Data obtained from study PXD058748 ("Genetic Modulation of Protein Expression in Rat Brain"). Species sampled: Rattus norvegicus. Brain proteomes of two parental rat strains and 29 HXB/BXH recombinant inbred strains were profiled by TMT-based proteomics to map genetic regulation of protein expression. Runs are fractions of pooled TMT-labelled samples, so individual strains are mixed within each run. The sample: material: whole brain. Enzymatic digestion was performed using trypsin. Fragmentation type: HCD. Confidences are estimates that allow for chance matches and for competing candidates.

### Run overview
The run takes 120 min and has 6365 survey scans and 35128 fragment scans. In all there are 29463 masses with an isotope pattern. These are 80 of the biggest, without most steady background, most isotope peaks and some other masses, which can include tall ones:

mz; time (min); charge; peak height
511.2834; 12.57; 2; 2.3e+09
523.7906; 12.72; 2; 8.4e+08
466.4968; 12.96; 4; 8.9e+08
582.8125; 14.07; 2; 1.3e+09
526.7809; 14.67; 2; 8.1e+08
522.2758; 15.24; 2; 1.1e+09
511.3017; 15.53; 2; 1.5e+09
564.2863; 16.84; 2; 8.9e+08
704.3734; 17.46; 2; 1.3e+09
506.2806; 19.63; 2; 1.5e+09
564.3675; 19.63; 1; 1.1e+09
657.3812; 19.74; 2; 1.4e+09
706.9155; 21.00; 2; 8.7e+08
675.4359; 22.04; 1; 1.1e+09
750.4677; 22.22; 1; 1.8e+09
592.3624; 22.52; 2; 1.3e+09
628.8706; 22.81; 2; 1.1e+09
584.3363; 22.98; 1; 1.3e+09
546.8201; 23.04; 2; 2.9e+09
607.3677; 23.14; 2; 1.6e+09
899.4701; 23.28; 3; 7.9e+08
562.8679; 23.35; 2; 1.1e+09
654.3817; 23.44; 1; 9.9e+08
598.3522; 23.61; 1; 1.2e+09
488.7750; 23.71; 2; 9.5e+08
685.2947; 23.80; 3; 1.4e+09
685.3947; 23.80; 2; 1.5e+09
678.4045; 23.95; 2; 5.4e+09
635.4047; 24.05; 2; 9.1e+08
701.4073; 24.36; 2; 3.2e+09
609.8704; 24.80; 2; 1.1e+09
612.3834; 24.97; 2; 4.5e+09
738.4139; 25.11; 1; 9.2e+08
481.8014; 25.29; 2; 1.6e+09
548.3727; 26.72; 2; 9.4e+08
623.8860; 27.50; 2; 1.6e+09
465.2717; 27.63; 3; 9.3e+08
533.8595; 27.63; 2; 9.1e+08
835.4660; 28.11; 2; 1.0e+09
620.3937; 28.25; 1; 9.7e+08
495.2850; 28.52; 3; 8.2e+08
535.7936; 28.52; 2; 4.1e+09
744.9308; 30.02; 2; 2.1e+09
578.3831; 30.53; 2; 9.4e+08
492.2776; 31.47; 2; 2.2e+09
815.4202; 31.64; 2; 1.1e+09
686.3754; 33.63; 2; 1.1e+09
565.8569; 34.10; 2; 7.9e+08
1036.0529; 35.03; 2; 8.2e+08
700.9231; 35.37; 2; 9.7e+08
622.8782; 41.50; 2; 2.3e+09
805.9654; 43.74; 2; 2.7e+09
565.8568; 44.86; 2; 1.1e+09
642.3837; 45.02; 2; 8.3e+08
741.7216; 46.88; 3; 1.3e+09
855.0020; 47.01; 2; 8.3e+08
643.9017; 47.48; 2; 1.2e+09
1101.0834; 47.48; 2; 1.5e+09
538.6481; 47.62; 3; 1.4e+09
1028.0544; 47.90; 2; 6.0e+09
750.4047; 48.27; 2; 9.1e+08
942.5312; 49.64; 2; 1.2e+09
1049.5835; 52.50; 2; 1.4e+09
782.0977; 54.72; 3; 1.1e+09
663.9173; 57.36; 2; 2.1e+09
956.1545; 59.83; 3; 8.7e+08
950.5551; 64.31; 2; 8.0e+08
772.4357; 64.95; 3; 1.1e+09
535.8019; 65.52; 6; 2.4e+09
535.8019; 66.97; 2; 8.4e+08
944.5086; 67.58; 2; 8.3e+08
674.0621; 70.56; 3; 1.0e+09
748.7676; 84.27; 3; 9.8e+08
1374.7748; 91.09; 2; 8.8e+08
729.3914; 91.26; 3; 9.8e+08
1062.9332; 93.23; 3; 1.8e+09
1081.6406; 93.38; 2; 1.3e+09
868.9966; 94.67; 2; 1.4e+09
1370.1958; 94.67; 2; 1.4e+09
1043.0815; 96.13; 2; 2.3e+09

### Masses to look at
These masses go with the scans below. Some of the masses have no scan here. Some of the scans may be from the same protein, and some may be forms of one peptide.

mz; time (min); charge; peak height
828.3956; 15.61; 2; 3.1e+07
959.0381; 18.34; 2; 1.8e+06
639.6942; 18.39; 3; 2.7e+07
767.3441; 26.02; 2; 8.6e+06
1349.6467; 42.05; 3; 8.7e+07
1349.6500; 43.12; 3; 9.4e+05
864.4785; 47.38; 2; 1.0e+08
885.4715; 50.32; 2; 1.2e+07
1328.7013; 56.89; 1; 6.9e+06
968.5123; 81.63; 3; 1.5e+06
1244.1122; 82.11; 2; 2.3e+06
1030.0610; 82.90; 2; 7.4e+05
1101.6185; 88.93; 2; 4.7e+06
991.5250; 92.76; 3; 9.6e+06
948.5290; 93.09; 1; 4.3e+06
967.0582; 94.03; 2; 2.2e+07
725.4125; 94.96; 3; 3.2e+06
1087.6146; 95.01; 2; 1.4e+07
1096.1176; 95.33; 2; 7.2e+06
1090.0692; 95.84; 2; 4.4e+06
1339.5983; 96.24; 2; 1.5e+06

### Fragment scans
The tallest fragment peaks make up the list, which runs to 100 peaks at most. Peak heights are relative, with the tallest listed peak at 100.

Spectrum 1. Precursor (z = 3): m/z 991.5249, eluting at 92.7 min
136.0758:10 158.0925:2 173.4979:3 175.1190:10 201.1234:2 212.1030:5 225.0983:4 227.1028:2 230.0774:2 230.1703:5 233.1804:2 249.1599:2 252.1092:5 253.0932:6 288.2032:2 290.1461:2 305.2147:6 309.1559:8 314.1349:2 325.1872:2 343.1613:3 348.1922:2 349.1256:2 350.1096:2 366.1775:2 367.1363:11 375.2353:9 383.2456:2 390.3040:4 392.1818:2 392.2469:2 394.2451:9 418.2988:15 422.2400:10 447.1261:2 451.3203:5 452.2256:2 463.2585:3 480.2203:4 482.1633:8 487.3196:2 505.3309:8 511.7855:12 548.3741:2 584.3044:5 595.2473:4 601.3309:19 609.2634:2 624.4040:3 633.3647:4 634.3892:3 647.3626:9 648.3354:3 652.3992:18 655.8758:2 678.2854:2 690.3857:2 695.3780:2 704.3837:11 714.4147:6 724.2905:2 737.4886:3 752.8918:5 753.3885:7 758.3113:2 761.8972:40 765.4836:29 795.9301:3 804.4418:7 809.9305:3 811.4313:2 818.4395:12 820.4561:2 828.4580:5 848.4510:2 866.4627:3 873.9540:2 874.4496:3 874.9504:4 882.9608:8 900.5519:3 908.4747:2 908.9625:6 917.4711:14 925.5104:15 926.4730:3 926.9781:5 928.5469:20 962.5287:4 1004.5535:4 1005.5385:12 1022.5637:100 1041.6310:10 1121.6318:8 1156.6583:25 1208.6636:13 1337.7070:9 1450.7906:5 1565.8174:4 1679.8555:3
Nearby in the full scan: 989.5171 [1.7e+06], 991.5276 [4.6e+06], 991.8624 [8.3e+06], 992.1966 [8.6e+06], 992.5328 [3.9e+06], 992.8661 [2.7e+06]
Possible identities:
1. [+304.2071]-LSFLYLDHNDLESVPPNLPESLR [very strong, 99%]
Source protein: Mimecan (Ogn, A0ABK0M5J2)
Fragment annotation: 175.1190 (y1) | 288.2032 (y2) | 375.2353 (y3) | 601.3309 (y5) | 714.4147 (y6) | 828.4580 (y7) | 925.5104 (y8) | 463.2585 (y8 2+) | 1022.5637 (y9) | 511.7855 (y9 2+) | 1121.6318 (y10) | 1208.6636 (y11) | 1337.7070 (y12) | 1450.7906 (y13) | 1565.8174 (y14) | 1679.8555 (y15) | 908.9625 (y16 2+) | 418.2988 (b1) | 505.3309 (b2) | 652.3992 (b3) | 765.4836 (b4) | 928.5469 (b5) | 1041.6310 (b6) | 1156.6583 (b7) | 647.3626 (b8 2+) | 704.3837 (b9 2+) | 761.8972 (b10 2+) | 818.4395 (b11 2+) | 882.9608 (b12 2+) | 926.4730 (b13 2+) | 158.0925 (y1-NH3) | 584.3044 (y5-NH3) | 811.4313 (y7-NH3) | 1004.5535 (y9-H2O) | 1005.5385 (y9-NH3) | 487.3196 (b2-H2O) | 634.3892 (b3-H2O) | 695.3780 (b9-H2O 2+) | 752.8918 (b10-H2O 2+) | 753.3885 (b10-NH3 2+) | 809.9305 (b11-NH3 2+) | 873.9540 (b12-H2O 2+) | 874.4496 (b12-NH3 2+) | 917.4711 (b13-H2O 2+) | 390.3040 (a1) | 624.4040 (a3) | 737.4886 (a4) | 900.5519 (a5) | 201.1234 (internal SL) | 212.1030 (internal PN) | 225.0983 (internal DH-CO) | 227.1028 (internal PE) | 230.0774 (internal ND) | 252.1092 (internal HN) | 253.0932 (internal DH) | 309.1559 (internal PPN) | 314.1349 (internal PES) | 325.1872 (internal PNL) | 343.1613 (internal NDL) | 348.1922 (internal SFL) | 366.1775 (internal LDH) | 367.1363 (internal DHN) | 392.1818 (internal YLD) | 422.2400 (internal PPNL) | 480.2203 (internal LDHN) | 482.1633 (internal DHND) | 648.3354 (internal PPNLPE) | 136.0758 (immonium Y) | 305.2147 (tag ion) | 874.9504 (b12-NH3 2+ M+1) | 926.9781 (b13 2+ M+1)

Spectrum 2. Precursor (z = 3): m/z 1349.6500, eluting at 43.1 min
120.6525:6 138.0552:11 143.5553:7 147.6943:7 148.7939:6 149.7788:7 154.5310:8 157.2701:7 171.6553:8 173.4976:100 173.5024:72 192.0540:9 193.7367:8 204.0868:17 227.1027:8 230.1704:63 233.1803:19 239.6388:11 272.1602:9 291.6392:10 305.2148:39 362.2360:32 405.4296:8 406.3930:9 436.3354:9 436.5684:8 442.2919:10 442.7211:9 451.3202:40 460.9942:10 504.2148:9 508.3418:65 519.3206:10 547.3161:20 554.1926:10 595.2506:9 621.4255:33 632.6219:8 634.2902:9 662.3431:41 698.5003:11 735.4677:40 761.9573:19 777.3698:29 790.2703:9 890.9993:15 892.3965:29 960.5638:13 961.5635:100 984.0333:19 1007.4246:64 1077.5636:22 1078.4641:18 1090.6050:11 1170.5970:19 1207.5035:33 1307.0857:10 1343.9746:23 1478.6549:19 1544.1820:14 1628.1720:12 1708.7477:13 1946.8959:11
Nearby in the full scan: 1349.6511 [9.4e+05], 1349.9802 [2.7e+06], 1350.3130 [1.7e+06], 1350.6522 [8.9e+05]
Possible identities:
1. [+304.2071]-GGQDDDDAETGLTEGEGEGEEEK[+304.2071]EPENLGK[+304.2071] [very strong, 99%]
Source protein: Synaptotagmin-2 (Syt2, P29101)
Fragment annotation: 451.3202 (y1) | 508.3418 (y2) | 621.4255 (y3) | 735.4677 (y4) | 961.5635 (y6) | 1090.6050 (y7) | 761.9573 (y8 2+) | 890.9993 (y10 2+) | 984.0333 (y12 2+) | 362.2360 (b1) | 547.3161 (b3) | 662.3431 (b4) | 777.3698 (b5) | 892.3965 (b6) | 1007.4246 (b7) | 1078.4641 (b8) | 1207.5035 (b9) | 1478.6549 (b12) | 1708.7477 (b14) | 519.3206 (a3) | 1343.9746 (prec-NH3 3+) | 227.1027 (internal EP) | 272.1602 (internal TGL) | 305.2148 (tag ion)

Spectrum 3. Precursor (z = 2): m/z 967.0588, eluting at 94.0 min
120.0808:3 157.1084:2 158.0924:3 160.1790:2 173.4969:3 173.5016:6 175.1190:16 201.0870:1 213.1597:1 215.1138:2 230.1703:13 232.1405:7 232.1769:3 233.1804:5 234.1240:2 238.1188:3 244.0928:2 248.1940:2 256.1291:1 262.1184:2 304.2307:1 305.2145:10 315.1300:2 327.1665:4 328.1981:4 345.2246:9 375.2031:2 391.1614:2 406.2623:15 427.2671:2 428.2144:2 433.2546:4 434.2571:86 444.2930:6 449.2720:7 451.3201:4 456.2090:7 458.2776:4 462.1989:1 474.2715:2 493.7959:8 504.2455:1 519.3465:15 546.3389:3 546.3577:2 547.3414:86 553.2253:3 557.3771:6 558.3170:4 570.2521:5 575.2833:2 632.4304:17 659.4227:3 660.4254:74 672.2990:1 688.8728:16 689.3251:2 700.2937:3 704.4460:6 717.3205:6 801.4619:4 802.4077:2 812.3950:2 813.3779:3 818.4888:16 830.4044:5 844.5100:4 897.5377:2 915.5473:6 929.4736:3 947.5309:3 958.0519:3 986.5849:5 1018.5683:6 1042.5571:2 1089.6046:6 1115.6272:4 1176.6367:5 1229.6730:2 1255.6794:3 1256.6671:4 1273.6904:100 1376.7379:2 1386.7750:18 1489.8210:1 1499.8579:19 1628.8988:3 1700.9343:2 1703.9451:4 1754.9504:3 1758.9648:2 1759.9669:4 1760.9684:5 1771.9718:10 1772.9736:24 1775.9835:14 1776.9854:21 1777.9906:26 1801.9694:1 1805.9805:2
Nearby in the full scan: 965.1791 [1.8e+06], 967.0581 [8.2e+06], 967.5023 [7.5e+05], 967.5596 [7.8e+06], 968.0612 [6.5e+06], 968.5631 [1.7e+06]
Possible identities:
1. [+304.2071]-ELLPSAAENFLVLGR [very strong, 99%]
Source protein: IQ calmodulin-binding motif-containing protein 1 (Iqcb1, A0A8I5ZLP5)
Fragment annotation: 175.1190 (y1) | 232.1405 (y2) | 345.2246 (y3) | 444.2930 (y4) | 557.3771 (y5) | 704.4460 (y6) | 818.4888 (y7) | 947.5309 (y8) | 474.2715 (y8 2+) | 1018.5683 (y9) | 1089.6046 (y10) | 1176.6367 (y11) | 1273.6904 (y12) | 1386.7750 (y13) | 1499.8579 (y14) | 434.2571 (b1) | 547.3414 (b2) | 660.4254 (b3) | 844.5100 (b5) | 915.5473 (b6) | 986.5849 (b7) | 1115.6272 (b8) | 1229.6730 (b9) | 1376.7379 (b10) | 1489.8210 (b11) | 157.1084 (y1-H2O) | 158.0924 (y1-NH3) | 215.1138 (y2-NH3) | 328.1981 (y3-NH3) | 427.2671 (y4-NH3) | 801.4619 (y7-NH3) | 1255.6794 (y12-H2O) | 1256.6671 (y12-NH3) | 897.5377 (b6-H2O) | 406.2623 (a1) | 519.3465 (a2) | 632.4304 (a3) | 958.0519 (prec-H2O 2+) | 201.0870 (internal AE) | 213.1597 (internal LV) | 234.1240 (internal NF-CO) | 238.1188 (internal PSA-H2O) | 244.0928 (internal EN) | 256.1291 (internal PSA) | 262.1184 (internal NF) | 315.1300 (internal AEN) | 327.1665 (internal PSAA) | 375.2031 (internal NFL) | 391.1614 (internal ENF) | 456.2090 (internal PSAAE) | 462.1989 (internal AENF) | 504.2455 (internal ENFL) | 570.2521 (internal PSAAEN) | 120.0808 (immonium F) | 305.2145 (tag ion)

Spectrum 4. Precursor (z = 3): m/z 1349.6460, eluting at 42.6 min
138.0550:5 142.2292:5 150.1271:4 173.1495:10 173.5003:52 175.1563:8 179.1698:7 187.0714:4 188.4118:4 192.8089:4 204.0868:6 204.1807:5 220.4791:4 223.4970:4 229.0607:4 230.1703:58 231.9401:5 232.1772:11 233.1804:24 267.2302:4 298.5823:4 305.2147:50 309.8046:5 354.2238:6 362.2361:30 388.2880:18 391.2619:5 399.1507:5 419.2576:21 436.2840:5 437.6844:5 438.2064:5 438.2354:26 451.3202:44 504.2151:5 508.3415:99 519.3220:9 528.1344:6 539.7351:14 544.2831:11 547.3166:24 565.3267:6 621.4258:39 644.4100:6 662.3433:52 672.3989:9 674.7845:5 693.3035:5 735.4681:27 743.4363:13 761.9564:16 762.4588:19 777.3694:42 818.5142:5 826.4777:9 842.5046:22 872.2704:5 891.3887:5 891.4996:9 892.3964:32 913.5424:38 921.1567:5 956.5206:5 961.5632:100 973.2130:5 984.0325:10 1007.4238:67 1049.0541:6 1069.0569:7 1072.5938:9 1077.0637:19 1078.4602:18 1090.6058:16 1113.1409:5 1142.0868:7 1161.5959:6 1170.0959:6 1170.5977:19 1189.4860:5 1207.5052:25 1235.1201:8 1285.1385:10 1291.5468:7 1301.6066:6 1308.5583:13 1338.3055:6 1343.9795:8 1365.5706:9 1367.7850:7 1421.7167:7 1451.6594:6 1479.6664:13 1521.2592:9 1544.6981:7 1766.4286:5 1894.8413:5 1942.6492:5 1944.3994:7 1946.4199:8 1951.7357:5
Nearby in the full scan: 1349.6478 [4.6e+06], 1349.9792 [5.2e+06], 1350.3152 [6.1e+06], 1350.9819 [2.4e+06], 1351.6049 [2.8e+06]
Same precursor as scan 2. The peaks in common include that scan's y1, y2, y3, y4, y6, y7, y8 2+ and y12 2+.
Possible identities:
1. [+304.2071]-GGQDDDDAETGLTEGEGEGEEEK[+304.2071]EPENLGK[+304.2071] [very strong, 99%]
Source protein: Synaptotagmin-2 (Syt2, P29101)
Fragment annotation: 451.3202 (y1) | 508.3415 (y2) | 621.4258 (y3) | 735.4681 (y4) | 961.5632 (y6) | 1090.6058 (y7) | 761.9564 (y8 2+) | 826.4777 (y9 2+) | 984.0325 (y12 2+) | 1077.0637 (y14 2+) | 1170.0959 (y16 2+) | 1285.1385 (y18 2+) | 362.2361 (b1) | 419.2576 (b2) | 547.3166 (b3) | 662.3433 (b4) | 777.3694 (b5) | 892.3964 (b6) | 1007.4238 (b7) | 1078.4602 (b8) | 1207.5052 (b9) | 1308.5583 (b10) | 1365.5706 (b11) | 1072.5938 (y7-H2O) | 1189.4860 (b9-H2O) | 391.2619 (a2) | 519.3220 (a3) | 1343.9795 (prec-NH3 3+) | 187.0714 (internal DA) | 305.2147 (tag ion) | 762.4588 (y8 2+ M+1)

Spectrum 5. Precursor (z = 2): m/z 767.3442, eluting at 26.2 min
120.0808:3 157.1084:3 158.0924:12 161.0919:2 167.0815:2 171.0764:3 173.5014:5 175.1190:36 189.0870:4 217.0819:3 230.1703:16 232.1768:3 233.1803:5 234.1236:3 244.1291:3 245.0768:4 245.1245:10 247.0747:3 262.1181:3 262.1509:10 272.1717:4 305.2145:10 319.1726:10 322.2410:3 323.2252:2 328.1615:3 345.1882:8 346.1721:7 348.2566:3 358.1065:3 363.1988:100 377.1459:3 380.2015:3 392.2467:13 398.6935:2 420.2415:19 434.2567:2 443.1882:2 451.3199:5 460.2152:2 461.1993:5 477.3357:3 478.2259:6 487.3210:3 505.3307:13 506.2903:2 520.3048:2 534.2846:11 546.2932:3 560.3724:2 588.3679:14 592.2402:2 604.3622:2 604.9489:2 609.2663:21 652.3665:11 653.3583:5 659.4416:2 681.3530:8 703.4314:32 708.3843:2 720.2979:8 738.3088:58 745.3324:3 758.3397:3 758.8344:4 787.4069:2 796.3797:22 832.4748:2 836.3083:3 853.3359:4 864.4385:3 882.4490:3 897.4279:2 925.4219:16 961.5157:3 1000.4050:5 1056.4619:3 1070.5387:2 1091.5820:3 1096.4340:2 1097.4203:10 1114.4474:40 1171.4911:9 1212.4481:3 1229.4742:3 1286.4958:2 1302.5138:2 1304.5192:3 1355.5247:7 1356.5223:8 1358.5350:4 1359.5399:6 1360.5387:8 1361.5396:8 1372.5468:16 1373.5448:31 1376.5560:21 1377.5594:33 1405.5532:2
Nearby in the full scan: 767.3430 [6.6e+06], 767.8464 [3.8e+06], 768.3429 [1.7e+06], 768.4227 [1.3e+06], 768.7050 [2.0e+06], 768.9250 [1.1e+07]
Possible identities:
1. [+304.2071]-DNFDEMDTSR [very strong, 99%]
Source protein: Tubulin gamma-1 chain (Tubg1, P83888)
Fragment annotation: 175.1190 (y1) | 262.1509 (y2) | 363.1988 (y3) | 478.2259 (y4) | 609.2663 (y5) | 738.3088 (y6) | 853.3359 (y7) | 1000.4050 (y8) | 1114.4474 (y9) | 420.2415 (b1) | 534.2846 (b2) | 681.3530 (b3) | 796.3797 (b4) | 925.4219 (b5) | 1056.4619 (b6) | 1171.4911 (b7) | 157.1084 (y1-H2O) | 158.0924 (y1-NH3) | 245.1245 (y2-NH3) | 345.1882 (y3-H2O) | 346.1721 (y3-NH3) | 460.2152 (y4-H2O) | 461.1993 (y4-NH3) | 592.2402 (y5-NH3) | 720.2979 (y6-H2O) | 836.3083 (y7-NH3) | 1096.4340 (y9-H2O) | 1097.4203 (y9-NH3) | 392.2467 (a1) | 506.2903 (a2) | 653.3583 (a3) | 897.4279 (a5) | 758.3397 (prec-H2O 2+) | 758.8344 (prec-NH3 2+) | 161.0919 (internal TS-CO) | 171.0764 (internal TS-H2O) | 189.0870 (internal TS) | 217.0819 (internal DT) | 234.1236 (internal NF-CO) | 245.0768 (internal DE) | 247.0747 (internal MD) | 262.1181 (internal NF) | 377.1459 (internal NFD) | 120.0808 (immonium F) | 305.2145 (tag ion)

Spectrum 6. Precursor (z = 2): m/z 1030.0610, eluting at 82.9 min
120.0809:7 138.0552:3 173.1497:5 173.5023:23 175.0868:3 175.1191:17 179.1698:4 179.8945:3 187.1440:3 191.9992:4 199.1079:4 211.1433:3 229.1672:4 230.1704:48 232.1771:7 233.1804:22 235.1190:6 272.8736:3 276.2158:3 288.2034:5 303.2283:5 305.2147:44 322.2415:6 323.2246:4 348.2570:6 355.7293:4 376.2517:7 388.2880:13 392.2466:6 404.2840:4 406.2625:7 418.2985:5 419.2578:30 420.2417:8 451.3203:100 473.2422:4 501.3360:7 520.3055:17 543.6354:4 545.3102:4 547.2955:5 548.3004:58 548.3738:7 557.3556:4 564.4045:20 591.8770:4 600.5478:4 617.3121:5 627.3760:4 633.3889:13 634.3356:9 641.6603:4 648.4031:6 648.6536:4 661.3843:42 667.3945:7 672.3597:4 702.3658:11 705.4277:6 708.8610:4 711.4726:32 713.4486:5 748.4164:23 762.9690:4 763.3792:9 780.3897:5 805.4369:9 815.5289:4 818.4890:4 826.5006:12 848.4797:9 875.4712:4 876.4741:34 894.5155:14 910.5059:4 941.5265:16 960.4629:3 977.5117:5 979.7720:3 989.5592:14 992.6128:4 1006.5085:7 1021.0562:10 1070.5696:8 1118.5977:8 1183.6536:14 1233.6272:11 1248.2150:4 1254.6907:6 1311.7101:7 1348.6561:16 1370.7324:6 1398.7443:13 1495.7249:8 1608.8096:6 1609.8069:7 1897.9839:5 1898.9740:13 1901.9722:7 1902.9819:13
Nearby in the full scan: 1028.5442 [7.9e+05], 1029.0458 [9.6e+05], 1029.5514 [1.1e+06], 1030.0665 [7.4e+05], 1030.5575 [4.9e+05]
Possible identities:
1. [+304.2071]-NEISGALEDDFLK[+304.2071] [very strong, 99%]
Source protein: LOC100151767 protein (Nkapd1, A0A0G2KAM6)
Fragment annotation: 451.3203 (y1) | 564.4045 (y2) | 711.4726 (y3) | 826.5006 (y4) | 941.5265 (y5) | 1070.5696 (y6) | 1183.6536 (y7) | 1254.6907 (y8) | 1311.7101 (y9) | 1398.7443 (y10) | 419.2578 (b1) | 548.3004 (b2) | 661.3843 (b3) | 748.4164 (b4) | 805.4369 (b5) | 876.4741 (b6) | 989.5592 (b7) | 1118.5977 (b8) | 1233.6272 (b9) | 1348.6561 (b10) | 1495.7249 (b11) | 1608.8096 (b12) | 520.3055 (a2) | 633.3889 (a3) | 848.4797 (a6) | 1021.0562 (prec-H2O 2+) | 120.0809 (immonium F) | 305.2147 (tag ion) | 1609.8069 (b12 M+1)

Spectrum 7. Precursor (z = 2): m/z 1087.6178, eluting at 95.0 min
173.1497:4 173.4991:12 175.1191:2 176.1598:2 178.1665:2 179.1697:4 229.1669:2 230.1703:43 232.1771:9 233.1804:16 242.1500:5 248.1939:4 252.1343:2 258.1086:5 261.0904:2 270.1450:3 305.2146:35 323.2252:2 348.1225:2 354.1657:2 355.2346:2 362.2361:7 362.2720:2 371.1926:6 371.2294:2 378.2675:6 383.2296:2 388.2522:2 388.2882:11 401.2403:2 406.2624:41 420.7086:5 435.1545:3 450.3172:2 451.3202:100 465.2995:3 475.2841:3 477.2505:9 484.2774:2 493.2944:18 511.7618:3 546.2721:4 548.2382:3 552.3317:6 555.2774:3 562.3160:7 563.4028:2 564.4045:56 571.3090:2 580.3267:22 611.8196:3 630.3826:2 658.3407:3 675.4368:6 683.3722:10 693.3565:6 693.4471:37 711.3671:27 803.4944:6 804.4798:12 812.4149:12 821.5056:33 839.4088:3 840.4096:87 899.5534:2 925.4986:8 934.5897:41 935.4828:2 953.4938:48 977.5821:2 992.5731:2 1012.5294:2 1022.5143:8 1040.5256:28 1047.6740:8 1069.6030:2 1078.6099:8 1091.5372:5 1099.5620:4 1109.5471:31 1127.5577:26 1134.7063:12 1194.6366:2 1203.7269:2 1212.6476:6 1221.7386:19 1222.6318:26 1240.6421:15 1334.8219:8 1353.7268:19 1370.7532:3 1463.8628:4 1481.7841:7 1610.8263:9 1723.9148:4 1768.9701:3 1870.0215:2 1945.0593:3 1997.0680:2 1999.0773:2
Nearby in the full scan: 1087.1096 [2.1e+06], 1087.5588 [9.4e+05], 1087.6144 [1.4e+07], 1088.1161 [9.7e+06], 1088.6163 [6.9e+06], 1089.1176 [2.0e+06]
Possible identities:
1. [+304.2071]-TSSMEISSILQELK[+304.2071] [very strong, 99%]
Source protein: Centrosomal protein 170 (Cep170, A0A0G2K315)
Fragment annotation: 451.3202 (y1) | 564.4045 (y2) | 693.4471 (y3) | 821.5056 (y4) | 934.5897 (y5) | 1047.6740 (y6) | 1134.7063 (y7) | 1221.7386 (y8) | 1334.8219 (y9) | 1463.8628 (y10) | 1768.9701 (y13) | 406.2624 (b1) | 493.2944 (b2) | 580.3267 (b3) | 711.3671 (b4) | 840.4096 (b5) | 953.4938 (b6) | 1040.5256 (b7) | 1127.5577 (b8) | 1240.6421 (b9) | 1353.7268 (b10) | 1481.7841 (b11) | 1610.8263 (b12) | 1723.9148 (b13) | 675.4368 (y3-H2O) | 803.4944 (y4-H2O) | 804.4798 (y4-NH3) | 1203.7269 (y8-H2O) | 475.2841 (b2-H2O) | 562.3160 (b3-H2O) | 693.3565 (b4-H2O) | 935.4828 (b6-H2O) | 1022.5143 (b7-H2O) | 1109.5471 (b8-H2O) | 1222.6318 (b9-H2O) | 378.2675 (a1) | 465.2995 (a2) | 552.3317 (a3) | 683.3722 (a4) | 812.4149 (a5) | 925.4986 (a6) | 1012.5294 (a7) | 1099.5620 (a8) | 1212.6476 (a9) | 1078.6099 (prec-H2O 2+) | 242.1500 (internal LQ) | 258.1086 (internal QE) | 261.0904 (internal ME) | 348.1225 (internal SME) | 355.2346 (internal ILQ) | 371.1926 (internal LQE) | 401.2403 (internal ISSI) | 435.1545 (internal SSME) | 484.2774 (internal ILQE) | 305.2146 (tag ion)

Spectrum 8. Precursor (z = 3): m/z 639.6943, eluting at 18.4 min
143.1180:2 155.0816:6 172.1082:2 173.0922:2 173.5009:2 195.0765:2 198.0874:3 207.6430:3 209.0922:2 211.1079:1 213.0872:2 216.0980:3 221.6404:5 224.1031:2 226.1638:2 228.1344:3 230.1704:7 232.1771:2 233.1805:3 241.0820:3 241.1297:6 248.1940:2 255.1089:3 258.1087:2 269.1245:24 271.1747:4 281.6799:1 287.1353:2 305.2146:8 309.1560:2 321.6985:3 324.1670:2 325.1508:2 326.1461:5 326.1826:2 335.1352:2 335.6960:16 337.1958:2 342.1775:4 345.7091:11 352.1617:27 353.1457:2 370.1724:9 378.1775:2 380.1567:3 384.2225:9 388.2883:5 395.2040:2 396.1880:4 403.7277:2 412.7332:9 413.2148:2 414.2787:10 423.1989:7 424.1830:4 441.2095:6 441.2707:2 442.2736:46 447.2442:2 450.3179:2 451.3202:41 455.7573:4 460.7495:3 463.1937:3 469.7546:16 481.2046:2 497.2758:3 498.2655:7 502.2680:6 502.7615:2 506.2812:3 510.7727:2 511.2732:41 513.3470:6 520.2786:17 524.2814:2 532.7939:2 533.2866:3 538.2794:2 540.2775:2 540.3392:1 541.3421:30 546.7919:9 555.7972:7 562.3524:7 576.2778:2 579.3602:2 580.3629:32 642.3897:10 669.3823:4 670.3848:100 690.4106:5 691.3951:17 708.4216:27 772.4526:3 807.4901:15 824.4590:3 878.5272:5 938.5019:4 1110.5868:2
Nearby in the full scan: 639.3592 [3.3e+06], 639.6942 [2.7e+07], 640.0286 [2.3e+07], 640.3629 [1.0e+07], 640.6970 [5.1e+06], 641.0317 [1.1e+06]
Possible identities:
1. [+304.2071]-HVEPGNTAVQEK[+304.2071] [very strong, 99%]
Source protein: Hydroxyacylglutathione hydrolase, mitochondrial (Hagh, O35952)
Fragment annotation: 451.3202 (y1) | 226.1638 (y1 2+) | 580.3629 (y2) | 708.4216 (y3) | 807.4901 (y4) | 878.5272 (y5) | 442.2736 (b1) | 221.6404 (b1 2+) | 541.3421 (b2) | 271.1747 (b2 2+) | 670.3848 (b3) | 335.6960 (b3 2+) | 384.2225 (b4 2+) | 824.4590 (b5) | 412.7332 (b5 2+) | 938.5019 (b6) | 469.7546 (b6 2+) | 520.2786 (b7 2+) | 1110.5868 (b8) | 555.7972 (b8 2+) | 562.3524 (y2-H2O) | 281.6799 (y2-H2O 2+) | 690.4106 (y3-H2O) | 691.3951 (y3-NH3) | 345.7091 (y3-H2O 2+) | 403.7277 (b5-H2O 2+) | 460.7495 (b6-H2O 2+) | 511.2732 (b7-H2O 2+) | 546.7919 (b8-H2O 2+) | 414.2787 (a1) | 513.3470 (a2) | 642.3897 (a3) | 155.0816 (internal PG) | 173.0922 (internal TA) | 198.0874 (internal NT-H2O) | 216.0980 (internal NT) | 228.1344 (internal VQ) | 258.1087 (internal QE) | 269.1245 (internal PGN) | 287.1353 (internal NTA) | 370.1724 (internal PGNT) | 441.2095 (internal PGNTA) | 540.2775 (internal PGNTAV) | 305.2146 (tag ion)

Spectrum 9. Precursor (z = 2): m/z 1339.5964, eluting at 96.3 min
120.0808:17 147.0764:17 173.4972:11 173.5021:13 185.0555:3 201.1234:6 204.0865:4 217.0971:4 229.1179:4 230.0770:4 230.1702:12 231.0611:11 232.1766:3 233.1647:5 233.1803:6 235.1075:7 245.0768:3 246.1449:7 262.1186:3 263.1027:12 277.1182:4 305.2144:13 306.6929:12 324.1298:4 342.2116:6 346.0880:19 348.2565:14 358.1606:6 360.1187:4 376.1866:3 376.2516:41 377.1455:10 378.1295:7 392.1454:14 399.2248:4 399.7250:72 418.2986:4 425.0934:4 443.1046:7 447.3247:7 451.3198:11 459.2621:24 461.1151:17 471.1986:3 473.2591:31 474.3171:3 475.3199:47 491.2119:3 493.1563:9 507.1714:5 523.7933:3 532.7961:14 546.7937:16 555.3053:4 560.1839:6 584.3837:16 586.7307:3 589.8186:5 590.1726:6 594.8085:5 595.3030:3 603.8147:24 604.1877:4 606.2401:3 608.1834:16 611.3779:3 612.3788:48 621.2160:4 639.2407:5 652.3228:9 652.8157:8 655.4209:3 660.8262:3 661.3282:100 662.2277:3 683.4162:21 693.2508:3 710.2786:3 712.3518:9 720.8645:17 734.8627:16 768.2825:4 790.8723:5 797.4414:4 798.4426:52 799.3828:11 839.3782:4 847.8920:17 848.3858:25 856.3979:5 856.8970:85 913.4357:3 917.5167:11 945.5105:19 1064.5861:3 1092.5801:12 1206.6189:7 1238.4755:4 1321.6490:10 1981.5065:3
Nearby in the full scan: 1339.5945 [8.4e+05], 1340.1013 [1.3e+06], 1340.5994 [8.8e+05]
Possible identities:
1. [+304.2071]-AVHADFFNDFEDLFDDDDVQ [very strong, 99%]
Source protein: COP9 signalosome complex subunit 9 (Cops9, F7F834)
Fragment annotation: 147.0764 (y1) | 246.1449 (y2) | 376.2516 (b1) | 475.3199 (b2) | 612.3788 (b3) | 683.4162 (b4) | 798.4426 (b5) | 945.5105 (b6) | 1092.5801 (b7) | 1206.6189 (b8) | 1321.6490 (b9) | 734.8627 (b10 2+) | 799.3828 (b11 2+) | 856.8970 (b12 2+) | 913.4357 (b13 2+) | 229.1179 (y2-NH3) | 790.8723 (b11-NH3 2+) | 847.8920 (b12-H2O 2+) | 848.3858 (b12-NH3 2+) | 348.2565 (a1) | 447.3247 (a2) | 584.3837 (a3) | 655.4209 (a4) | 917.5167 (a6) | 1064.5861 (a7) | 230.0770 (internal ND) | 231.0611 (internal DD) | 235.1075 (internal DF-CO) | 245.0768 (internal ED) | 262.1186 (internal FN) | 263.1027 (internal DF) | 277.1182 (internal FE) | 324.1298 (internal HAD) | 346.0880 (internal DDD) | 358.1606 (internal EDL) | 376.1866 (internal DLF) | 377.1455 (internal FND) | 378.1295 (internal FDD) | 392.1454 (internal DFE) | 461.1151 (internal DDDD) | 471.1986 (internal HADF) | 491.2119 (internal DLFD) | 493.1563 (internal FDDD) | 507.1714 (internal DFED) | 120.0808 (immonium F) | 305.2144 (tag ion)

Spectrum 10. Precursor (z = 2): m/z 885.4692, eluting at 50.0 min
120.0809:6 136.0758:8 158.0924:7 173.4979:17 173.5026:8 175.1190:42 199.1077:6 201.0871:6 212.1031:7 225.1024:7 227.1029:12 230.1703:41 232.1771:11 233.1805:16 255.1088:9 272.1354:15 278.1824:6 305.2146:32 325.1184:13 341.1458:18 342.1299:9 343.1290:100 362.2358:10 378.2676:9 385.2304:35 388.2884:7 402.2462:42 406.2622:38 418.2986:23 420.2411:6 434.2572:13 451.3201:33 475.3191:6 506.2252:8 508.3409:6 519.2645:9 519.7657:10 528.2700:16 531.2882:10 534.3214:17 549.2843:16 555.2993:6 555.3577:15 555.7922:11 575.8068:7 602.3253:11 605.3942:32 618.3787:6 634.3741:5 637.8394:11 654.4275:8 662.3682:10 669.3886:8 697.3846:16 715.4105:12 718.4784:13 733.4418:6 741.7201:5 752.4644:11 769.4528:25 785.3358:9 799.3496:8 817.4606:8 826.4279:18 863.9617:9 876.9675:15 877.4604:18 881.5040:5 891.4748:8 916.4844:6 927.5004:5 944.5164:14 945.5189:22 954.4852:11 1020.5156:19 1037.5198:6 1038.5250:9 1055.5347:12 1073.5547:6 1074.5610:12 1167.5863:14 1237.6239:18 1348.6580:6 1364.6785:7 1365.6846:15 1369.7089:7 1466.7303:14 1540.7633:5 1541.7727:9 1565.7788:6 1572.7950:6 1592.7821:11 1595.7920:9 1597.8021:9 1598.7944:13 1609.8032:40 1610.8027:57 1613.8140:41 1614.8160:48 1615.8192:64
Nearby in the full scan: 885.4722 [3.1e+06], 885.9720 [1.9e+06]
Possible identities:
1. [+304.2071]-TQYEQTLAELNR [very strong, 99%]
Source protein: Protein kinase C and casein kinase substrate in neurons 3 (Pacsin3, A0A8I6AS02)
Fragment annotation: 175.1190 (y1) | 402.2462 (y3) | 531.2882 (y4) | 602.3253 (y5) | 715.4105 (y6) | 944.5164 (y8) | 1073.5547 (y9) | 1364.6785 (y11) | 406.2622 (b1) | 534.3214 (b2) | 697.3846 (b3) | 826.4279 (b4) | 954.4852 (b5) | 1055.5347 (b6) | 158.0924 (y1-NH3) | 272.1354 (y2-NH3) | 1037.5198 (b6-H2O) | 378.2676 (a1) | 669.3886 (a3) | 136.0758 (immonium Y) | 305.2146 (tag ion)

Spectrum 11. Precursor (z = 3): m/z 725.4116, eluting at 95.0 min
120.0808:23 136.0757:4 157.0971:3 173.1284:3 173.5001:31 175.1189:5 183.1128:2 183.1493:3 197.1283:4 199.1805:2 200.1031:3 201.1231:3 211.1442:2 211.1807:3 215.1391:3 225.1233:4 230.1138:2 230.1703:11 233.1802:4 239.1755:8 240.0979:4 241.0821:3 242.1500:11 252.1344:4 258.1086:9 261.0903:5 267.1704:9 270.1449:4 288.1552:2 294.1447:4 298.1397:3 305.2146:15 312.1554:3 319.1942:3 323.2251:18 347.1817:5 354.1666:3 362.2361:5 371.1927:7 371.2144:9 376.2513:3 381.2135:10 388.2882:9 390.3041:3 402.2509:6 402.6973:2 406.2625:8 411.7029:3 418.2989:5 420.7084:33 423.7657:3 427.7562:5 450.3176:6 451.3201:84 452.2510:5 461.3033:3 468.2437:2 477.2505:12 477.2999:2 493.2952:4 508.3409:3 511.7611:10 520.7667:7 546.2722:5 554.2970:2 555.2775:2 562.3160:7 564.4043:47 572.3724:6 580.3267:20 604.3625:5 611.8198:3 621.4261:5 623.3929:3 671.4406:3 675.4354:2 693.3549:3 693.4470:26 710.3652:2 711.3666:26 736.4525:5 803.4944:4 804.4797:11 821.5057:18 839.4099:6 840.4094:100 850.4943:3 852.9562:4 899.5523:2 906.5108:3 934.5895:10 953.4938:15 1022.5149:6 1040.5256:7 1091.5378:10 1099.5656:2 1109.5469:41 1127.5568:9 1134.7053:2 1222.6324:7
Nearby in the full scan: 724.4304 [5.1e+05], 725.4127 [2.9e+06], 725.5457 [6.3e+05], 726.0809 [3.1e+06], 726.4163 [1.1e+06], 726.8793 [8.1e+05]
The same neutral mass as scan 7, in a different charge state and at about the same time. Recurring here: that scan's b7, b8, y1, y2, y3, y4, y5 and y7.
Possible identities:
1. [+304.2071]-TSSMEISSILQELK[+304.2071] [very strong, 99%]
Source protein: Centrosomal protein 170 (Cep170, A0A0G2K315)
Fragment annotation: 451.3201 (y1) | 564.4043 (y2) | 693.4470 (y3) | 821.5057 (y4) | 934.5895 (y5) | 1134.7053 (y7) | 406.2625 (b1) | 493.2952 (b2) | 580.3267 (b3) | 711.3666 (b4) | 840.4094 (b5) | 953.4938 (b6) | 1040.5256 (b7) | 1127.5568 (b8) | 675.4354 (y3-H2O) | 803.4944 (y4-H2O) | 804.4797 (y4-NH3) | 402.2509 (y4-H2O 2+) | 562.3160 (b3-H2O) | 693.3549 (b4-H2O) | 1022.5149 (b7-H2O) | 1109.5469 (b8-H2O) | 1222.6324 (b9-H2O) | 1099.5656 (a8) | 173.1284 (internal IS-CO) | 183.1128 (internal IS-H2O) | 201.1231 (internal IS) | 230.1138 (internal QE-CO) | 240.0979 (internal QE-H2O) | 242.1500 (internal LQ) | 258.1086 (internal QE) | 261.0903 (internal ME) | 270.1449 (internal ISS-H2O) | 288.1552 (internal ISS) | 371.1927 (internal LQE) | 305.2146 (tag ion)

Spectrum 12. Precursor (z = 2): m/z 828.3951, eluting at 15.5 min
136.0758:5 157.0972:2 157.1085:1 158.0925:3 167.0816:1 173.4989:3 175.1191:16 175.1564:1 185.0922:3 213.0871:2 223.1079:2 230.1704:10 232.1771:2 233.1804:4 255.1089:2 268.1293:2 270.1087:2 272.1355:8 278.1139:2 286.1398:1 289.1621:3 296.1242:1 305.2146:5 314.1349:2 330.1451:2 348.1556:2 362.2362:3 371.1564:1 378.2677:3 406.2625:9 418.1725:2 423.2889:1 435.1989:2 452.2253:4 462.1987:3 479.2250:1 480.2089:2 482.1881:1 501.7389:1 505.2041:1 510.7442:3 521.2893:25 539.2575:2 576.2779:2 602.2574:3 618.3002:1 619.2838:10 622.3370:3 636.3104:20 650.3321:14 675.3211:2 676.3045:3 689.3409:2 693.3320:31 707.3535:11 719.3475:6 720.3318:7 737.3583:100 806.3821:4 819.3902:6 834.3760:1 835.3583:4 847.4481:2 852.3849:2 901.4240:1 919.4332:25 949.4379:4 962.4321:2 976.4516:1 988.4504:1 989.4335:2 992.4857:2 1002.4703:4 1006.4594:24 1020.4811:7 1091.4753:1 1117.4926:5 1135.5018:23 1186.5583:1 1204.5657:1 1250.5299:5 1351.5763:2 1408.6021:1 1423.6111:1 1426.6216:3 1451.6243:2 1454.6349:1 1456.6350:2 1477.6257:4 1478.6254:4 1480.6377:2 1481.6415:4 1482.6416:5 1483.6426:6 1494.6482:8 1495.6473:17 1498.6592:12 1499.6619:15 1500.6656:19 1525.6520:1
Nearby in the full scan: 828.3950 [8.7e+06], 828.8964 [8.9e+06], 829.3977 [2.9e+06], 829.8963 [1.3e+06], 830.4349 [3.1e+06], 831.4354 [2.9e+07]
Possible identities:
1. [+304.2071]-TDEGPDTPSYNR [very strong, 99%]
Source protein: Centrosomal protein 170 (Cep170, A0A0G2K315)
Fragment annotation: 175.1191 (y1) | 289.1621 (y2) | 452.2253 (y3) | 539.2575 (y4) | 636.3104 (y5) | 737.3583 (y6) | 852.3849 (y7) | 949.4379 (y8) | 1006.4594 (y9) | 1135.5018 (y10) | 1250.5299 (y11) | 406.2625 (b1) | 521.2893 (b2) | 650.3321 (b3) | 707.3535 (b4) | 919.4332 (b6) | 1020.4811 (b7) | 1204.5657 (b9) | 157.1085 (y1-H2O) | 158.0925 (y1-NH3) | 272.1355 (y2-NH3) | 435.1989 (y3-NH3) | 618.3002 (y5-H2O) | 619.2838 (y5-NH3) | 719.3475 (y6-H2O) | 720.3318 (y6-NH3) | 834.3760 (y7-H2O) | 835.3583 (y7-NH3) | 988.4504 (y9-H2O) | 989.4335 (y9-NH3) | 1117.4926 (y10-H2O) | 689.3409 (b4-H2O) | 901.4240 (b6-H2O) | 1002.4703 (b7-H2O) | 1186.5583 (b9-H2O) | 378.2677 (a1) | 622.3370 (a3) | 992.4857 (a7) | 819.3902 (prec-H2O 2+) | 157.0972 (internal PS-CO) | 167.0816 (internal PS-H2O) | 185.0922 (internal PS) | 213.0871 (internal PD) | 268.1293 (internal TPS-H2O) | 270.1087 (internal GPD) | 278.1139 (internal YN) | 286.1398 (internal TPS) | 296.1242 (internal PDT-H2O) | 314.1349 (internal PDT) | 330.1451 (internal PSY-H2O) | 348.1556 (internal PSY) | 371.1564 (internal GPDT) | 462.1987 (internal PSYN) | 136.0758 (immonium Y) | 305.2146 (tag ion)

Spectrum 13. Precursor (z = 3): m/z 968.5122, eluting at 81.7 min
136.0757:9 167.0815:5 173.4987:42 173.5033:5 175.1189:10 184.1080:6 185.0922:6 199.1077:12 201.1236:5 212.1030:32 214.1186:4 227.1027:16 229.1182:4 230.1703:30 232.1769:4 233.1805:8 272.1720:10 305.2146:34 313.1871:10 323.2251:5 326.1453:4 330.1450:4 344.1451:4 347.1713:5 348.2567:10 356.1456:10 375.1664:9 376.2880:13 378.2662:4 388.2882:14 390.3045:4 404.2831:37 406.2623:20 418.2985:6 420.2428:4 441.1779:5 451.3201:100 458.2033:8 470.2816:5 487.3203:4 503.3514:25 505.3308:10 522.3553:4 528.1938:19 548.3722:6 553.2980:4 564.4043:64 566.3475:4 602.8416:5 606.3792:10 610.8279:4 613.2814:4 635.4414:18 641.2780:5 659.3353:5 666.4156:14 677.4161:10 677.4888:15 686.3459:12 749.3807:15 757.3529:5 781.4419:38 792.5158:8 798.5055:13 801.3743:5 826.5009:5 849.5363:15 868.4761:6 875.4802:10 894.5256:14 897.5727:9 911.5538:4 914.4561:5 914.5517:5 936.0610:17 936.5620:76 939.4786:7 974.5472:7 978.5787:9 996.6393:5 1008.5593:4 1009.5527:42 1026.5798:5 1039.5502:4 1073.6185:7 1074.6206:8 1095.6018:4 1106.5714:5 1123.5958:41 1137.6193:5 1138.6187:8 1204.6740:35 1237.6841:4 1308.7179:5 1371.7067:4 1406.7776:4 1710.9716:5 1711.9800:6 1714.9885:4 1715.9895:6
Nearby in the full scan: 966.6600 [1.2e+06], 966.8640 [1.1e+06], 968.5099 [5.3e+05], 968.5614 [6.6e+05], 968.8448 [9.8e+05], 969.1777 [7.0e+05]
Possible identities:
1. [+304.2071]-VVYDLDNPNYTTPEEGDILK[+304.2071] [very strong, 99%]
Source protein: Cytosolic carboxypeptidase 1 (Agtpbp1, A6KAI4)
Fragment annotation: 451.3201 (y1) | 564.4043 (y2) | 677.4888 (y3) | 792.5158 (y4) | 849.5363 (y5) | 978.5787 (y6) | 1204.6740 (y8) | 602.8416 (y8 2+) | 1406.7776 (y10) | 404.2831 (b1) | 503.3514 (b2) | 666.4156 (b3) | 781.4419 (b4) | 894.5256 (b5) | 1009.5527 (b6) | 1123.5958 (b7) | 939.4786 (y14-NH3 2+) | 1106.5714 (b7-NH3) | 376.2880 (a1) | 1095.6018 (a7) | 326.1453 (internal NPN) | 344.1451 (internal DLD) | 356.1456 (internal PEE) | 375.1664 (internal PNY) | 528.1938 (internal PEEGD) | 641.2780 (internal PEEGDI) | 136.0757 (immonium Y) | 305.2146 (tag ion)
Likely also present: [+304.2071]-TVTAM[+15.9949]DVVYALK[+304.2071], 2+, precursor 968.06. Ions: 505.3308 (b2) | 606.3792 (b3) | 635.4414 (y3) | 677.4161 (b4) | 798.5055 (y4) | 897.5727 (y5) | 996.6393 (y6) | 1137.6193 (b8) | 1371.7067 (b10)

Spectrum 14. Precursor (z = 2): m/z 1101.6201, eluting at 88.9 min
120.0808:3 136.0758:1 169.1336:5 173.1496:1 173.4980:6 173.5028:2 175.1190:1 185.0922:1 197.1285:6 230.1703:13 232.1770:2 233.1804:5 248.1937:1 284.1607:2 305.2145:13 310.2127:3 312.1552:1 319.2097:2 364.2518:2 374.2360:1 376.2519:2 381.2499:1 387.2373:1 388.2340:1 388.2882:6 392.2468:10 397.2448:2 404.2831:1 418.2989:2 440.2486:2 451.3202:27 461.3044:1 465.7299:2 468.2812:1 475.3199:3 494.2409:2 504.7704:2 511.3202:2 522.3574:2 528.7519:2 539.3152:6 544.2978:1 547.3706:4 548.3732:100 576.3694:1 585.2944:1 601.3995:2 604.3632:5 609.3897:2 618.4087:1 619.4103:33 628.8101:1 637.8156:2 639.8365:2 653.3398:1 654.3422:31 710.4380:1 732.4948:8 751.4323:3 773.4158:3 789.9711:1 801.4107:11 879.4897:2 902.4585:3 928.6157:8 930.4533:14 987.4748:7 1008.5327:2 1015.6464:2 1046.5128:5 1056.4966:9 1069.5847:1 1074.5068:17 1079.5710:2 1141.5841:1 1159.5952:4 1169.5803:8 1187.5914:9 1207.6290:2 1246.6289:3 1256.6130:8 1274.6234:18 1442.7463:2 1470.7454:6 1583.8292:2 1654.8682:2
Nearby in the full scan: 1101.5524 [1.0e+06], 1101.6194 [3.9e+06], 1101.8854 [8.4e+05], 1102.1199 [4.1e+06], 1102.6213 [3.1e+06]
Possible identities:
1. [+304.2071]-SFDFEGSLSPVIAPK[+304.2071] [very strong, 99%]
Source protein: Anaphase-promoting complex subunit 1 (Anapc1, A6HQ36)
Fragment annotation: 451.3202 (y1) | 548.3732 (y2) | 619.4103 (y3) | 732.4948 (y4) | 928.6157 (y6) | 1015.6464 (y7) | 392.2468 (b1) | 539.3152 (b2) | 654.3422 (b3) | 801.4107 (b4) | 930.4533 (b5) | 987.4748 (b6) | 1074.5068 (b7) | 1187.5914 (b8) | 1274.6234 (b9) | 1470.7454 (b11) | 1583.8292 (b12) | 1654.8682 (b13) | 601.3995 (y3-H2O) | 1056.4966 (b7-H2O) | 1169.5803 (b8-H2O) | 1256.6130 (b9-H2O) | 364.2518 (a1) | 511.3202 (a2) | 773.4158 (a4) | 902.4585 (a5) | 1046.5128 (a7) | 1159.5952 (a8) | 1246.6289 (a9) | 1442.7463 (a11) | 169.1336 (internal PV-CO) | 185.0922 (internal SP) | 197.1285 (internal PV) | 284.1607 (internal SPV) | 310.2127 (internal PVI) | 381.2499 (internal PVIA) | 397.2448 (internal LSPV) | 120.0808 (immonium F) | 305.2145 (tag ion)

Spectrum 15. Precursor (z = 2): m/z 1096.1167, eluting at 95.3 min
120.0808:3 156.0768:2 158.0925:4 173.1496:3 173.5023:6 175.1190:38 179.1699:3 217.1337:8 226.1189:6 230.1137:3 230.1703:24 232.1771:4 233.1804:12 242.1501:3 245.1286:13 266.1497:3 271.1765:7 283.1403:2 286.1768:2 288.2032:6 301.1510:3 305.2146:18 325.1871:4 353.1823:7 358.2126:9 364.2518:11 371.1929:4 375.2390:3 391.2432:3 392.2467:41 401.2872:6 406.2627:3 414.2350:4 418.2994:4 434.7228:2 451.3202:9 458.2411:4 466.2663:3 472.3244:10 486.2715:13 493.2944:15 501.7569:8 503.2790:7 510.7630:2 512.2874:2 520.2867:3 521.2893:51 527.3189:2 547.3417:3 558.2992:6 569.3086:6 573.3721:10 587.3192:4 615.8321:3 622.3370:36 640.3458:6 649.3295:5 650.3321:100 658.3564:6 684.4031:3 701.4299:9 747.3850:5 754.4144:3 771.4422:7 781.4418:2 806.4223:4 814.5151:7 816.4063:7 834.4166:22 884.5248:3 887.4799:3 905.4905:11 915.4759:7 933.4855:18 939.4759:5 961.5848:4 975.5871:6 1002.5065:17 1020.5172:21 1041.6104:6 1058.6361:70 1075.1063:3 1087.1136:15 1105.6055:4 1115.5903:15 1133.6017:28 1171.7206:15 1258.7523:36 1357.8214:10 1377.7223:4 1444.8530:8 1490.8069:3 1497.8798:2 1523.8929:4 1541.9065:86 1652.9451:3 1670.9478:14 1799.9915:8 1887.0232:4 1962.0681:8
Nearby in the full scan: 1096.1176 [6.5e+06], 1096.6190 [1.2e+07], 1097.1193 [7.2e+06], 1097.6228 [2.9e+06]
Possible identities:
1. [+304.2071]-SEEPSVSLPFLQTALLR [very strong, 99%]
Source protein: Centrosomal protein 170 (Cep170, A0A0G2K315)
Fragment annotation: 175.1190 (y1) | 288.2032 (y2) | 401.2872 (y3) | 472.3244 (y4) | 573.3721 (y5) | 701.4299 (y6) | 814.5151 (y7) | 961.5848 (y8) | 1058.6361 (y9) | 1171.7206 (y10) | 1258.7523 (y11) | 1357.8214 (y12) | 1444.8530 (y13) | 1541.9065 (y14) | 1670.9478 (y15) | 1799.9915 (y16) | 392.2467 (b1) | 521.2893 (b2) | 650.3321 (b3) | 747.3850 (b4) | 834.4166 (b5) | 933.4855 (b6) | 1020.5172 (b7) | 1133.6017 (b8) | 1377.7223 (b10) | 1490.8069 (b11) | 158.0925 (y1-NH3) | 271.1765 (y2-NH3) | 684.4031 (y6-NH3) | 1041.6104 (y9-NH3) | 1523.8929 (y14-H2O) | 1652.9451 (y15-H2O) | 503.2790 (b2-H2O) | 816.4063 (b5-H2O) | 915.4759 (b6-H2O) | 1002.5065 (b7-H2O) | 1115.5903 (b8-H2O) | 1887.0232 (b15-NH3) | 364.2518 (a1) | 493.2944 (a2) | 622.3370 (a3) | 806.4223 (a5) | 905.4905 (a6) | 1105.6055 (a8) | 1087.1136 (prec-H2O 2+) | 217.1337 (internal PF-CO) | 230.1137 (internal QT) | 242.1501 (internal LQ) | 245.1286 (internal PF) | 283.1403 (internal QTA-H2O) | 286.1768 (internal TAL) | 301.1510 (internal QTA) | 358.2126 (internal LPF) | 371.1929 (internal PSVS) | 414.2350 (internal LQTA) | 486.2715 (internal PFLQ) | 587.3192 (internal PFLQT) | 658.3564 (internal PFLQTA) | 120.0808 (immonium F) | 305.2146 (tag ion)

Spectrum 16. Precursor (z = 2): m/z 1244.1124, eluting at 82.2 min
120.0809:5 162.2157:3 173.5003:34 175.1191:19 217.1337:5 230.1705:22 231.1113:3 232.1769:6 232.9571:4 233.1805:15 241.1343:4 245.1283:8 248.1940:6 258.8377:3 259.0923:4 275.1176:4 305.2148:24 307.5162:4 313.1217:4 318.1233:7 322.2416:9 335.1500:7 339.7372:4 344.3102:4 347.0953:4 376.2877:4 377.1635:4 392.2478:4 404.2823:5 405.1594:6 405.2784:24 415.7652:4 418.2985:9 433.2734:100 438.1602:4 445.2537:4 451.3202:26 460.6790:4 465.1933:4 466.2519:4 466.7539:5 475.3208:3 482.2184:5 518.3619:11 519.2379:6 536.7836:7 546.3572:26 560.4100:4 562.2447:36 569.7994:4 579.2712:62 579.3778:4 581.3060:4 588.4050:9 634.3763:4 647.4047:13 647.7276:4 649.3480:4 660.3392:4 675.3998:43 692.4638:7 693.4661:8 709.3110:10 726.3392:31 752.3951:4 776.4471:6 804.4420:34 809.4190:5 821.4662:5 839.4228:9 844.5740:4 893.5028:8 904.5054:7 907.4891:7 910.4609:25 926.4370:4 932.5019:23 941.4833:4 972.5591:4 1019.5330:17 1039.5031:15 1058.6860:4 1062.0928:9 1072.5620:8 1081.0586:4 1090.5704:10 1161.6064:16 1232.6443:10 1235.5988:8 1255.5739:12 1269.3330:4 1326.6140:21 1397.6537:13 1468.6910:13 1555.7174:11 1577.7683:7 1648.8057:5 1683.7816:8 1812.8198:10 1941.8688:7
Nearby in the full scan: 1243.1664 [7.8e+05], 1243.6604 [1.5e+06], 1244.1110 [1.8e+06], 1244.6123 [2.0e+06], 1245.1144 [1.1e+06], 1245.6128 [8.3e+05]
Possible identities:
1. [+304.2071]-QLEEQSAAASEEALFPFC[+57.0215]R [very strong, 99%]
Source protein: Centrosomal protein 170 (Cep170, A0A0G2K315)
Fragment annotation: 175.1191 (y1) | 335.1500 (y2) | 482.2184 (y3) | 579.2712 (y4) | 726.3392 (y5) | 839.4228 (y6) | 910.4609 (y7) | 1039.5031 (y8) | 1255.5739 (y10) | 1326.6140 (y11) | 1397.6537 (y12) | 1468.6910 (y13) | 1555.7174 (y14) | 1683.7816 (y15) | 1812.8198 (y16) | 1941.8688 (y17) | 433.2734 (b1) | 546.3572 (b2) | 675.3998 (b3) | 804.4420 (b4) | 932.5019 (b5) | 1019.5330 (b6) | 1090.5704 (b7) | 1161.6064 (b8) | 1232.6443 (b9) | 1577.7683 (b12) | 1648.8057 (b13) | 318.1233 (y2-NH3) | 465.1933 (y3-NH3) | 562.2447 (y4-NH3) | 709.3110 (y5-NH3) | 1072.5620 (b7-H2O) | 405.2784 (a1) | 518.3619 (a2) | 647.4047 (a3) | 776.4471 (a4) | 904.5054 (a5) | 1235.5988 (prec-NH3 2+) | 217.1337 (internal FP-CO) | 245.1283 (internal FP) | 259.0923 (internal EE) | 405.1594 (internal PFC[+57.0215]) | 120.0809 (immonium F) | 305.2148 (tag ion)

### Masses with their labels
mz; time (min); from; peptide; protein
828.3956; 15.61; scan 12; [+304.2071]-TDEGPDTPSYNR; Cep170
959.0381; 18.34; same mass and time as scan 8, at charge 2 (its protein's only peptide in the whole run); [+304.2071]-HVEPGNTAVQEK[+304.2071]; Hagh (rests on one peptide)
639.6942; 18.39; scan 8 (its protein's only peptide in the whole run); [+304.2071]-HVEPGNTAVQEK[+304.2071]; Hagh (rests on one peptide)
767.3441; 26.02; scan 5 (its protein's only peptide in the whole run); [+304.2071]-DNFDEMDTSR; Tubg1 (rests on one peptide)
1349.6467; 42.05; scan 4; [+304.2071]-GGQDDDDAETGLTEGEGEGEEEK[+304.2071]EPENLGK[+304.2071]; Syt2
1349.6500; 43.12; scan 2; [+304.2071]-GGQDDDDAETGLTEGEGEGEEEK[+304.2071]EPENLGK[+304.2071]; Syt2
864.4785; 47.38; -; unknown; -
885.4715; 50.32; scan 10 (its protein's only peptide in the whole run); [+304.2071]-TQYEQTLAELNR; Pacsin3 (rests on one peptide)
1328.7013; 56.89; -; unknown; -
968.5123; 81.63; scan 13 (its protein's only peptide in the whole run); [+304.2071]-VVYDLDNPNYTTPEEGDILK[+304.2071]; Agtpbp1 (rests on one peptide)
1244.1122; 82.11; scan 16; [+304.2071]-QLEEQSAAASEEALFPFC[+57.0215]R; Cep170
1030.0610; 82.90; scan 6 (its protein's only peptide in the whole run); [+304.2071]-NEISGALEDDFLK[+304.2071]; Nkapd1 (rests on one peptide)
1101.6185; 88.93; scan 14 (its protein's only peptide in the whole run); [+304.2071]-SFDFEGSLSPVIAPK[+304.2071]; Anapc1 (rests on one peptide)
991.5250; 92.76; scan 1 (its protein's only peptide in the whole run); [+304.2071]-LSFLYLDHNDLESVPPNLPESLR; Ogn (rests on one peptide)
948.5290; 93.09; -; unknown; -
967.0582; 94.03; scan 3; [+304.2071]-ELLPSAAENFLVLGR; Iqcb1
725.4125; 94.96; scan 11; [+304.2071]-TSSMEISSILQELK[+304.2071]; Cep170
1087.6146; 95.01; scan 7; [+304.2071]-TSSMEISSILQELK[+304.2071]; Cep170
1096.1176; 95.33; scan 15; [+304.2071]-SEEPSVSLPFLQTALLR; Cep170
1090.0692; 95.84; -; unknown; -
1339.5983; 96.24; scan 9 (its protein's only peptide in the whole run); [+304.2071]-AVHADFFNDFEDLFDDDDVQ; Cops9 (rests on one peptide)

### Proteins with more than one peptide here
- Scans 7, 11, 12, 15 and 16: 4 peptides of Centrosomal protein 170 (Cep170, A0A0G2K315). These scans cover residues 217-235, 505-521, 968-979 and 1530-1543 of its 1650 residues.